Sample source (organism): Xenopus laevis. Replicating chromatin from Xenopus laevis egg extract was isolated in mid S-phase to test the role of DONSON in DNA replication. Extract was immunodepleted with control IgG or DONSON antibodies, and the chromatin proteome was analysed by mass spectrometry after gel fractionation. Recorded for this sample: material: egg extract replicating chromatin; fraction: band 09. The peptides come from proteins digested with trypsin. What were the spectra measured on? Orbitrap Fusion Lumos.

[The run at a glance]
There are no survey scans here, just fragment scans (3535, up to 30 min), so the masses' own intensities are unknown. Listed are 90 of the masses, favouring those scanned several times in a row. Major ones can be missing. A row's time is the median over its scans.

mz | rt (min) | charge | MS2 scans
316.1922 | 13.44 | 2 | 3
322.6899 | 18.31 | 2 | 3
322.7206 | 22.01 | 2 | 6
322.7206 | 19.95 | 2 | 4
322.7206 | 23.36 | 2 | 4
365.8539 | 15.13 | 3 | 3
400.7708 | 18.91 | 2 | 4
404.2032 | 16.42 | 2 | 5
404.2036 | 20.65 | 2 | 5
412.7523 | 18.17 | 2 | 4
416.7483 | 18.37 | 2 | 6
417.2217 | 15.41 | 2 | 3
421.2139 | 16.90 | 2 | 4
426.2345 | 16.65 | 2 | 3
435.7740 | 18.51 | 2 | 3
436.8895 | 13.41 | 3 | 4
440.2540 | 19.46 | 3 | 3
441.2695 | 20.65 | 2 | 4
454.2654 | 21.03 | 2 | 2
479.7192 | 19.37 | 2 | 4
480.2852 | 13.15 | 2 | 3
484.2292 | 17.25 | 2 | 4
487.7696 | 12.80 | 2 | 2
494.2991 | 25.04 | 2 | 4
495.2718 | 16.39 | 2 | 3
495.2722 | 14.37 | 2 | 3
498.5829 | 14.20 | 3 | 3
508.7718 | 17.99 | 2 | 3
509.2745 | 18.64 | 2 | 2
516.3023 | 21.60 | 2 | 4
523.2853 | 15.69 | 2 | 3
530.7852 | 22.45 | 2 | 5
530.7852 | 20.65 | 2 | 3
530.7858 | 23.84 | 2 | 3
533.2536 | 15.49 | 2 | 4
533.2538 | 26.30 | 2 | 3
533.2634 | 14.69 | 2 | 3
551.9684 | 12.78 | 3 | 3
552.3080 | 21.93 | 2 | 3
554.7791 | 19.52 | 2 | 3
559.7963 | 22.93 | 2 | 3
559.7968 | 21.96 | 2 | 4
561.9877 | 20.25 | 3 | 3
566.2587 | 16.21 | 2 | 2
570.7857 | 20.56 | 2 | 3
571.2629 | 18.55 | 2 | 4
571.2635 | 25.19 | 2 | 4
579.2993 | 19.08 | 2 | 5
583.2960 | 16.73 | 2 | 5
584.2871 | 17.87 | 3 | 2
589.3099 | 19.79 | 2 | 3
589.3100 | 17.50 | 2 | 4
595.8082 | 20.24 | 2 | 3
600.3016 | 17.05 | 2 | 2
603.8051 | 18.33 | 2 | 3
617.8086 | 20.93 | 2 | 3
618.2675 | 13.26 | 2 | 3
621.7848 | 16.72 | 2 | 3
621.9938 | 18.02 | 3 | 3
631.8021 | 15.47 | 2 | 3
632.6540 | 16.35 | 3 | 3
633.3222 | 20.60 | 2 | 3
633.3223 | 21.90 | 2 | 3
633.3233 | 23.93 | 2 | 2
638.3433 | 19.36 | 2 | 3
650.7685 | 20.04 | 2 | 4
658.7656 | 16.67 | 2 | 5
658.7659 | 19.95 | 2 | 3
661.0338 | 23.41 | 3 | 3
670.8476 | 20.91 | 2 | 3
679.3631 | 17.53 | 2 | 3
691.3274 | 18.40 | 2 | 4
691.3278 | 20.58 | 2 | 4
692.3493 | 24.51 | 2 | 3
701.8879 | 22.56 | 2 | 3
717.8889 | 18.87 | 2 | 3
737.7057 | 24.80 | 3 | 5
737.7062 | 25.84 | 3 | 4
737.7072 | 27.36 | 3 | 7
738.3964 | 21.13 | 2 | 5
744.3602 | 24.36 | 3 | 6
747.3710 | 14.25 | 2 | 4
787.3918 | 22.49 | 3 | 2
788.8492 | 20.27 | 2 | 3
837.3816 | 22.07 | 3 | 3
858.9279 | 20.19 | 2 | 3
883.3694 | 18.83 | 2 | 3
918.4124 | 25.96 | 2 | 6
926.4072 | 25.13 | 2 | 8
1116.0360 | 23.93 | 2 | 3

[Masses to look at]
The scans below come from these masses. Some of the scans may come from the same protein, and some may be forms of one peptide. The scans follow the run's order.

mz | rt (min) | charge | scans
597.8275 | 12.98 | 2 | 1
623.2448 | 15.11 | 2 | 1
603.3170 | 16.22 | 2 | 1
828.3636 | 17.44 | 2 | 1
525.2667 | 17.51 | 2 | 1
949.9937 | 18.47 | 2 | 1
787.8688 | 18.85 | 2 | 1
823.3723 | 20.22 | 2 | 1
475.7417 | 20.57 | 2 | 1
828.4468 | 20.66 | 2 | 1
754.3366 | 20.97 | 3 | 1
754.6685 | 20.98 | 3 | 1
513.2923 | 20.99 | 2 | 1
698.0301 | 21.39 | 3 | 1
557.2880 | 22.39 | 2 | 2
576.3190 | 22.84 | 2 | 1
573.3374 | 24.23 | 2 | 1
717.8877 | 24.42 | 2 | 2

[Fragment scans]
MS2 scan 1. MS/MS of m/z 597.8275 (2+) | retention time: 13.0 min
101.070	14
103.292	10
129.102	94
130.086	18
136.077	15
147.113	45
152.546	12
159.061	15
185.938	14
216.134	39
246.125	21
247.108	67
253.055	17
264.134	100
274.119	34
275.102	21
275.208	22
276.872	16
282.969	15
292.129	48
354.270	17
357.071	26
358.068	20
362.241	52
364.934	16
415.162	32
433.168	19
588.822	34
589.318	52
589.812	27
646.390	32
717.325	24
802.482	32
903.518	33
Top hit: QYTGVNAVSKK [almost certain]
Ions assigned: 101.070 is a1; 129.102 is y1-H2O; 130.086 is y1-NH3; 136.077 is imm Y; 147.113 is y1; 216.134 is internal-SK; 264.134 is a2; 274.119 is b2-H2O; 275.102 is b2-NH3; 275.208 is y2; 292.129 is b2; 362.241 is y3; 433.168 is b4-NH3; 588.822 is prec-H2O(2+); 589.318 is prec-NH3(2+); 646.390 is y6; 717.325 is b7-NH3; 802.482 is y8

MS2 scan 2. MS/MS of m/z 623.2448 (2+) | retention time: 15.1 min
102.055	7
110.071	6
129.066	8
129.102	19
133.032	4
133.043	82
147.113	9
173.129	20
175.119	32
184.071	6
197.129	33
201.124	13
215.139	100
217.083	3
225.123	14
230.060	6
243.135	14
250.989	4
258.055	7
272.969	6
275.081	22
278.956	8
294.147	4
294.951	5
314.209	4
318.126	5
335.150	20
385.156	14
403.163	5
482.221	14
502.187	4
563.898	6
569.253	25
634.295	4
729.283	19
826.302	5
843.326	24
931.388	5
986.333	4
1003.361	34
Top hit: EIC(cam)NC(cam)SFC(cam)R [almost certain]
Ions assigned: 102.055 is a1; 133.043 is imm C(cam); 175.119 is y1; 215.139 is a2; 225.123 is b2-H2O; 243.135 is b2; 275.081 is internal-C(cam)N; 318.126 is y2-NH3; 335.150 is y2; 385.156 is b3-H2O; 403.163 is b3; 482.221 is y3; 502.187 is y7(2+); 569.253 is y4; 729.283 is y5; 826.302 is y6-NH3; 843.326 is y6; 986.333 is y7-NH3; 1003.361 is y7

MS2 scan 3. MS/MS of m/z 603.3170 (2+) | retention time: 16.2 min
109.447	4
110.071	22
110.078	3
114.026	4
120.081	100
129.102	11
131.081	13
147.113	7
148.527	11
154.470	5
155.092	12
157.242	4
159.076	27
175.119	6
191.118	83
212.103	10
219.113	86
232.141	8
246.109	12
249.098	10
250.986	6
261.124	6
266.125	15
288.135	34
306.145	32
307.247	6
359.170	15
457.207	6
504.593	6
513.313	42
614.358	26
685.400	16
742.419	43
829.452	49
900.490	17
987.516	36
Top hit: FASASGATPIAGR [almost certain]
Ions assigned: 120.081 is imm F; 131.081 is internal-AS-CO; 159.076 is internal-AS; 175.119 is y1; 191.118 is a2; 219.113 is b2; 232.141 is y2; 246.109 is internal-SAS; 288.135 is b3-H2O; 306.145 is b3; 359.170 is b4-H2O; 513.313 is y5; 614.358 is y6; 685.400 is y7; 742.419 is y8; 829.452 is y9; 900.490 is y10; 987.516 is y11

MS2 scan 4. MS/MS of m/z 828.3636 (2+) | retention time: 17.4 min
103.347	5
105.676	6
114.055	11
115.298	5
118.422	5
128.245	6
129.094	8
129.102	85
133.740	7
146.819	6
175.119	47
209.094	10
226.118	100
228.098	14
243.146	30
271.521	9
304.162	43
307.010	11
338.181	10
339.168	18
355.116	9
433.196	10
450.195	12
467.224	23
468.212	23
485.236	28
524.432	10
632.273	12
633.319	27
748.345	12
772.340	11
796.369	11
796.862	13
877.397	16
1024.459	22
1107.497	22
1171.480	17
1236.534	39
Top hit: (ac)-ANKEM(ox)FEDTVEER [almost certain]
Ions assigned: 114.055 is b1; 175.119 is y1; 228.098 is b2; 243.146 is internal-NK; 304.162 is y2; 338.181 is b3-H2O; 339.168 is b3-NH3; 467.224 is b4-H2O; 468.212 is b4-NH3; 485.236 is b4; 632.273 is b5; 633.319 is y5; 748.345 is y6; 796.369 is prec-CH4SO(2+); 877.397 is y7; 1024.459 is y8; 1107.497 is y9-CH4SO; 1236.534 is y10-CH4SO

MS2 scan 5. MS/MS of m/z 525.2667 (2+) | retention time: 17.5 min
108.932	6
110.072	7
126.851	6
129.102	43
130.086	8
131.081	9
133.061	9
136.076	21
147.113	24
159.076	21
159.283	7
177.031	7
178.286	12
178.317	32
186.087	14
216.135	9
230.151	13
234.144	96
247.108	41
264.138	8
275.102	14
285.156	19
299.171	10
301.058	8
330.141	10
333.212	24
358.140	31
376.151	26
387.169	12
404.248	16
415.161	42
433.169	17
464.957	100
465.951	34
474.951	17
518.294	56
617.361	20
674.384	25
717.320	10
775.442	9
Top hit: (pyro)-QYTGVNAVSK [almost certain]
Ions assigned: 129.102 is y1-H2O; 130.086 is y1-NH3; 131.081 is internal-TG-CO; 136.076 is imm Y; 147.113 is y1; 159.076 is internal-TG; 186.087 is internal-NA; 216.135 is y2-H2O; 234.144 is y2; 247.108 is a2; 275.102 is b2; 285.156 is internal-VNA; 333.212 is y3; 358.140 is b3-H2O; 376.151 is b3; 404.248 is y4; 415.161 is b4-H2O; 433.169 is b4; 518.294 is y5; 617.361 is y6; 674.384 is y7; 717.320 is b7

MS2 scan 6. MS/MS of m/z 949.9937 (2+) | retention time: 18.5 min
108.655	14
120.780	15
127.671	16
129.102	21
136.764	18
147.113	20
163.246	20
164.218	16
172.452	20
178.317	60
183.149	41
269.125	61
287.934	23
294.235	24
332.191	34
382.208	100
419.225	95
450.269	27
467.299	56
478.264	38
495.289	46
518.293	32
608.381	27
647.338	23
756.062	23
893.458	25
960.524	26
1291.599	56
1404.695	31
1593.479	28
Top hit: LPGNLLSEDGKQEVSGQK [almost certain]
Ions assigned: 129.102 is y1-H2O; 147.113 is y1; 183.149 is a2; 269.125 is internal-PGN; 332.191 is y3; 382.208 is b4; 419.225 is y4; 467.299 is a5; 478.264 is b5-NH3; 495.289 is b5; 518.293 is y5; 608.381 is b6; 647.338 is y6; 893.458 is y17(2+); 960.524 is y9; 1291.599 is y12; 1404.695 is y13

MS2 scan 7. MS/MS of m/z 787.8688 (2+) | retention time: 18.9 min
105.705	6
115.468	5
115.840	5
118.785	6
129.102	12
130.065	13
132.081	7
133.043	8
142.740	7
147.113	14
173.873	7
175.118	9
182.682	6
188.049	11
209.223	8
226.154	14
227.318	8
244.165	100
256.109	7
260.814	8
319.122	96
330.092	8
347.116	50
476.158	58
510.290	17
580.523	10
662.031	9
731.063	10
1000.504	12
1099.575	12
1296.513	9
Top hit: C(cam)WEVQDNGQTIPK [highly likely]
Ions assigned: 129.102 is y1-H2O; 133.043 is a1; 147.113 is y1; 226.154 is y2-H2O; 244.165 is y2; 319.122 is a2; 347.116 is b2; 476.158 is b3; 1000.504 is y9; 1099.575 is y10

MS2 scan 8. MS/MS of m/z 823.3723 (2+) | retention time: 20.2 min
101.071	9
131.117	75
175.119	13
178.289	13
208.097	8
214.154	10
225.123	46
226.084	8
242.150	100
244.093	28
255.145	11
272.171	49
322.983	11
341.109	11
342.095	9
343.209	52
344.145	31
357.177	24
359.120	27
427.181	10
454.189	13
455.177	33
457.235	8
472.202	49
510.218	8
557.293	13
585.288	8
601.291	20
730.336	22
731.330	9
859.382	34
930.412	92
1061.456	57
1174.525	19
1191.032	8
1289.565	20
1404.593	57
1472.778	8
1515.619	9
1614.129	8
Top hit: LQDDLMAEEEEAPR [almost certain]
Ions assigned: 101.071 is imm Q; 175.119 is y1; 214.154 is a2; 225.123 is b2-NH3; 242.150 is b2; 244.093 is internal-QD; 255.145 is y2-NH3; 272.171 is y2; 343.209 is y3; 344.145 is internal-DDL; 357.177 is b3; 359.120 is internal-QDD; 427.181 is internal-EEAP; 454.189 is b4-H2O; 455.177 is b4-NH3; 472.202 is b4; 557.293 is a5; 585.288 is b5; 601.291 is y5; 730.336 is y6; 859.382 is y7; 930.412 is y8; 1061.456 is y9; 1289.565 is y11; 1404.593 is y12; 1515.619 is y13-NH3

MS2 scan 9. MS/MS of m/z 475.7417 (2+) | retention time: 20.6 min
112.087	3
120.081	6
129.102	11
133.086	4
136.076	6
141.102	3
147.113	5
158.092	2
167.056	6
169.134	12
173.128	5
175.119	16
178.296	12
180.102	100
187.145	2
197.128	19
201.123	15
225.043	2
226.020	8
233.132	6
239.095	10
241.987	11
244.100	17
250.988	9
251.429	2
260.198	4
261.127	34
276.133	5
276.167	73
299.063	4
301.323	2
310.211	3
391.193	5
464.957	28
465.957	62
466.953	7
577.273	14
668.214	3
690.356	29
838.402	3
Top hit: LM(ox)IWDTR [highly likely]
Ions assigned: 112.087 is imm R-NH3; 158.092 is y1-NH3; 175.119 is y1; 197.128 is b2-CH4SO; 233.132 is a2; 261.127 is b2; 276.167 is y2; 310.211 is b3-CH4SO; 391.193 is y3; 577.273 is y4; 690.356 is y5

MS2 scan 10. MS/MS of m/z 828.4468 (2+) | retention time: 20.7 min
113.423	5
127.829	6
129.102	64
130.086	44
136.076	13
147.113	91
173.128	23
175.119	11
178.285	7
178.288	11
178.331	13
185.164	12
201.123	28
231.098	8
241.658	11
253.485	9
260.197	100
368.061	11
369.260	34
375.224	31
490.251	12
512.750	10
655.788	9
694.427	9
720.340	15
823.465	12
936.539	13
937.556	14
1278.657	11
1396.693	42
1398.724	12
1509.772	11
Top hit: IVRPVEEITEDDLK [almost certain]
Ions assigned: 129.102 is y1-H2O; 130.086 is y1-NH3; 147.113 is y1; 185.164 is a2; 231.098 is internal-TE; 260.197 is y2; 369.260 is b3; 375.224 is y3; 490.251 is y4; 694.427 is b6; 720.340 is y6; 823.465 is b7; 1396.693 is b12; 1509.772 is b13

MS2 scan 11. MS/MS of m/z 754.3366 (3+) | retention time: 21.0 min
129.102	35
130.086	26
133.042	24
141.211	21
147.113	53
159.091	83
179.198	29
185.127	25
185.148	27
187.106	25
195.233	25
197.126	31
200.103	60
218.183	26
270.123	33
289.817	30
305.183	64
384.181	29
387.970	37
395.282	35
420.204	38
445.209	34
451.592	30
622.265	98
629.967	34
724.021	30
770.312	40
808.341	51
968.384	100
Top hit: AQQM(ox)HTGPVLDVC(cam)WSDDGTK [highly likely]
Ions assigned: 129.102 is y1-H2O; 130.086 is y1-NH3; 133.042 is imm C(cam); 147.113 is y1; 159.091 is imm W; 197.126 is internal-PV; 200.103 is b2; 305.183 is y3; 420.204 is y4; 622.265 is y6; 770.312 is b7; 808.341 is y7; 968.384 is y8

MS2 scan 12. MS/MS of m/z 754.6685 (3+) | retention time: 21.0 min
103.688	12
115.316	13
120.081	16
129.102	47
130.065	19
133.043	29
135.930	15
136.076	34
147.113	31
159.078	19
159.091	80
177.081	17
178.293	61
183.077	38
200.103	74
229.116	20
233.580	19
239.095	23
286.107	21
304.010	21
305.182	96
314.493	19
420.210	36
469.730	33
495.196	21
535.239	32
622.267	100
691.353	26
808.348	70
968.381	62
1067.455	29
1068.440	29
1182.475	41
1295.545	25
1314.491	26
Top hit: AQQM(ox)HTGPVLDVC(cam)WSDDGTK selected as M+1 [highly likely]
Ions assigned: 129.102 is y1-H2O; 133.043 is imm C(cam); 147.113 is y1; 159.078 is internal-TG; 159.091 is imm W; 183.077 is b2-NH3; 200.103 is b2; 229.116 is internal-LD; 305.182 is y3; 420.210 is y4; 535.239 is y5; 622.267 is y6; 808.348 is y7; 968.381 is y8; 1067.455 is y9; 1182.475 is y10; 1295.545 is y11

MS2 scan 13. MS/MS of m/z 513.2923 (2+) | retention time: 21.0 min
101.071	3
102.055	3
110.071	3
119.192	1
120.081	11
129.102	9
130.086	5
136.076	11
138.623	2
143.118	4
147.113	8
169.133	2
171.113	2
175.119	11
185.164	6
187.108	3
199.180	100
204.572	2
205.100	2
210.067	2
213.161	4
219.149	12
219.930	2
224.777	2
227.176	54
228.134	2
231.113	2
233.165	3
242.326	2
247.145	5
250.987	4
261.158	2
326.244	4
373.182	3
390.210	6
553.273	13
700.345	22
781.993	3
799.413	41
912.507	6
Top hit: IIVFYSQR [highly likely] / LLVYFQSR [less likely]
Ions assigned (best match): 101.071 is imm Q; 120.081 is imm F; 136.076 is imm Y; 175.119 is y1; 185.164 is internal-IV-CO; 199.180 is a2; 213.161 is internal-IV; 219.149 is internal-VF-CO; 227.176 is b2; 247.145 is internal-VF; 326.244 is b3; 373.182 is y3-NH3; 390.210 is y3; 553.273 is y4; 700.345 is y5; 799.413 is y6

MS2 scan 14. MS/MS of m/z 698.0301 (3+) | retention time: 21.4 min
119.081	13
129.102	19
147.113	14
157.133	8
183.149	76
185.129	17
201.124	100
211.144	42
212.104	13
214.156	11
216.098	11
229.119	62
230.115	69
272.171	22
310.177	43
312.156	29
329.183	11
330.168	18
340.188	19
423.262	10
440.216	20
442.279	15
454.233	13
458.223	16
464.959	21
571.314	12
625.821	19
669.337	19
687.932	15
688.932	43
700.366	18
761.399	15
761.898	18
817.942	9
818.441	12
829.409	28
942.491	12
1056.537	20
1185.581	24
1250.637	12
Top hit: DLTQIAISPNNHEVHIYK [almost certain]
Ions assigned: 129.102 is y1-H2O; 147.113 is y1; 157.133 is internal-IA-CO; 185.129 is internal-IA; 201.124 is a2; 212.104 is internal-PN; 229.119 is b2; 230.115 is internal-TQ; 310.177 is y2; 312.156 is b3-H2O; 330.168 is b3; 423.262 is y3; 440.216 is b4-H2O; 458.223 is b4; 571.314 is b5; 625.821 is y10(2+); 669.337 is y11(2+); 761.399 is y13(2+); 761.898 is y13(2+)+i; 817.942 is y14(2+); 818.441 is y14(2+)+i; 1250.637 is y10

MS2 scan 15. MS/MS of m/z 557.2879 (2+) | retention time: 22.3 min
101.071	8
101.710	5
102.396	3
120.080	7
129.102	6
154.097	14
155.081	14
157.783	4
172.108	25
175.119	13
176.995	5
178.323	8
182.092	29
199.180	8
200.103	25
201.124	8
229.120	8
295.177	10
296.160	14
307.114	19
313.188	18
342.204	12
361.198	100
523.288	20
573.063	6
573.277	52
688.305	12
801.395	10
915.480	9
Top hit: QALLDPDWR [almost certain]
Ions assigned: 101.071 is a1; 172.108 is a2; 175.119 is y1; 182.092 is b2-H2O; 200.103 is b2; 201.124 is internal-LD-CO; 229.120 is internal-LD; 295.177 is b3-H2O; 296.160 is b3-NH3; 313.188 is b3; 342.204 is internal-LLD; 361.198 is y2; 523.288 is b5-H2O; 573.277 is y4; 688.305 is y5; 801.395 is y6

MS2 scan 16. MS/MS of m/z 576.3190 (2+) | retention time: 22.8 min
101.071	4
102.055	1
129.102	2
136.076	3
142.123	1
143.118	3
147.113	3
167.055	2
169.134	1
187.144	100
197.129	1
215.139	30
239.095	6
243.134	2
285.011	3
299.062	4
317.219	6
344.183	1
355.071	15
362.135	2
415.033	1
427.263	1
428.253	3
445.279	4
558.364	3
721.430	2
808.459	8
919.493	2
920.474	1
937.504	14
Top hit: TLESYIQGLK [almost certain]
Ions assigned: 101.071 is imm Q; 102.055 is imm E; 129.102 is y1-H2O; 136.076 is imm Y; 147.113 is y1; 187.144 is a2; 197.129 is b2-H2O; 215.139 is b2; 243.134 is internal-LE; 317.219 is y3; 344.183 is b3; 428.253 is y4-NH3; 445.279 is y4; 558.364 is y5; 721.430 is y6; 808.459 is y7; 919.493 is y8-H2O; 920.474 is y8-NH3; 937.504 is y8

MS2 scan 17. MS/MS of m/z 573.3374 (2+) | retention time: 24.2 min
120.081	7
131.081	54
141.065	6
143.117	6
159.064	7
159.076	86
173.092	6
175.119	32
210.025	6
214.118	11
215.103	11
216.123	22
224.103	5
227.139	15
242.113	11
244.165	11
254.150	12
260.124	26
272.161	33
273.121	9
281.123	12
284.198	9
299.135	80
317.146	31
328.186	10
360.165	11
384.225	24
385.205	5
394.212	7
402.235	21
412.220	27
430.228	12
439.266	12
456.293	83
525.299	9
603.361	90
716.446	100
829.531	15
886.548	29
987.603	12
Top hit: SATGILFPLAR [almost certain]
Ions assigned: 120.081 is imm F; 131.081 is a2; 141.065 is b2-H2O; 159.076 is b2; 173.092 is internal-AT; 175.119 is y1; 242.113 is b3-H2O; 254.150 is internal-TGI-H2O; 260.124 is b3; 272.161 is internal-TGI; 284.198 is internal-GIL; 299.135 is b4-H2O; 317.146 is b4; 402.235 is a5; 412.220 is b5-H2O; 430.228 is b5; 439.266 is y4-NH3; 456.293 is y4; 525.299 is b6-H2O; 603.361 is y5; 716.446 is y6; 829.531 is y7; 886.548 is y8; 987.603 is y9

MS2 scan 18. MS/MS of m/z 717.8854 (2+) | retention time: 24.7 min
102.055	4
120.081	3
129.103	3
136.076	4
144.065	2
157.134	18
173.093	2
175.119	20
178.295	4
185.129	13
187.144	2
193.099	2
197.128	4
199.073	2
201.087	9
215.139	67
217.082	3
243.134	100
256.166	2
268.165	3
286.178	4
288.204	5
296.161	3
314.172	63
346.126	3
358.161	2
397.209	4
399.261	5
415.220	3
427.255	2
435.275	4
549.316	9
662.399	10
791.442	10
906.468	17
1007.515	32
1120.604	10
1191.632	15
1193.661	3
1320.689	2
Top hit: LEALTDEINFLR selected as M+1 [highly likely]
Ions assigned: 102.055 is imm E; 120.081 is imm F; 157.134 is internal-AL-CO; 173.093 is internal-EA-CO; 175.119 is y1; 185.129 is internal-AL; 199.073 is internal-TD-H2O; 201.087 is internal-EA; 215.139 is a2; 217.082 is internal-TD; 243.134 is b2; 286.178 is a3; 288.204 is y2; 296.161 is b3-H2O; 314.172 is b3; 346.126 is internal-TDE; 358.161 is internal-DEI; 399.261 is a4; 415.220 is internal-EALT; 427.255 is b4; 435.275 is y3; 549.316 is y4; 662.399 is y5; 791.442 is y6; 906.468 is y7; 1007.515 is y8; 1120.604 is y9; 1191.632 is y10; 1320.689 is y11

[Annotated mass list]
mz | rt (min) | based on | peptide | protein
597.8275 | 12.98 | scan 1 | QYTGVNAVSKK | actr3-b
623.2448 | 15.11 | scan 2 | EIC(cam)NC(cam)SFC(cam)R | Cell division cycle-associated protein 7 isoform X1 (A0A8J0U8Q3)
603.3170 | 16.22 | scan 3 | FASASGATPIAGR | rpsa
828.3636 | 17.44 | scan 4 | (ac)-ANKEM(ox)FEDTVEER | rbbp7
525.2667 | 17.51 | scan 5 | (pyro)-QYTGVNAVSK | actr3-b
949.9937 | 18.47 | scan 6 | LPGNLLSEDGKQEVSGQK | Cell division cycle-associated protein 7 isoform X1 (A0A8J0U8Q3)
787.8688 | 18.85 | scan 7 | C(cam)WEVQDNGQTIPK | Rae1 protein homolog (A0A974H2F2)
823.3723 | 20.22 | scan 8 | LQDDLMAEEEEAPR | Cell division cycle-associated protein 7 isoform X1 (A0A8J0U8Q3)
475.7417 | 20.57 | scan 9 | LM(ox)IWDTR | rbbp7 (or a close relative)
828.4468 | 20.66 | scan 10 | IVRPVEEITEDDLK | Cell division cycle-associated protein 7 isoform X1 (A0A8J0U8Q3)
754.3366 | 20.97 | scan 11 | AQQM(ox)HTGPVLDVC(cam)WSDDGTK | Rae1 protein homolog (A0A974H2F2)
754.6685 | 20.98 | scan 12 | AQQM(ox)HTGPVLDVC(cam)WSDDGTK selected as M+1 | Rae1 protein homolog (A0A974H2F2)
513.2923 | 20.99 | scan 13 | IIVFYSQR | Afamin (A0A8J1N0E0)
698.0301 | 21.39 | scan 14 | DLTQIAISPNNHEVHIYK | arpc1a-a (or a close relative)
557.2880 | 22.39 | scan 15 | QALLDPDWR | Cell division cycle-associated protein 7 isoform X1 (A0A8J0U8Q3)
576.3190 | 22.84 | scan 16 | TLESYIQGLK | arpc1a-a
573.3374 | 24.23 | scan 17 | SATGILFPLAR | Cell division cycle-associated protein 7 isoform X1 (A0A8J0U8Q3)
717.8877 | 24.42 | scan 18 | LEALTDEINFLR selected as M+1 | krt8.L (or a close relative)

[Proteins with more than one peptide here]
- Scans 1 and 5: 2 peptides of Actin-related protein 3-B (actr3-b, A0A1L8EV45). These scans cover residues 255-265 of its 418 residues.
- Scans 2, 6, 8, 10, 15 and 17: 6 peptides of Cell division cycle-associated protein 7 isoform X1 (XB5882685.L, A0A8J0U8Q3). These scans cover residues 158-175, 224-237, 252-265, 325-333, 339-347 and 353-363 of its 388 residues.
- Scans 4 and 9: 2 peptides of Histone-binding protein RBBP7 (rbbp7, Q8AVH1). These scans cover residues 2-14 and 251-257 of its 425 residues. 1 of the peptides could also come from a close relative.
- Scans 7, 11 and 12: 2 peptides of Rae1 protein homolog (XELAEV_18043499mg, A0A974H2F2). These scans cover residues 68-100 of its 368 residues.
- Scans 14 and 16: 2 peptides of Actin-related protein 2/3 complex subunit 1A-A (arpc1a-a, Q8AVT9). These scans cover residues 19-36 and 359-368 of its 370 residues. 1 of the peptides could also come from a close relative.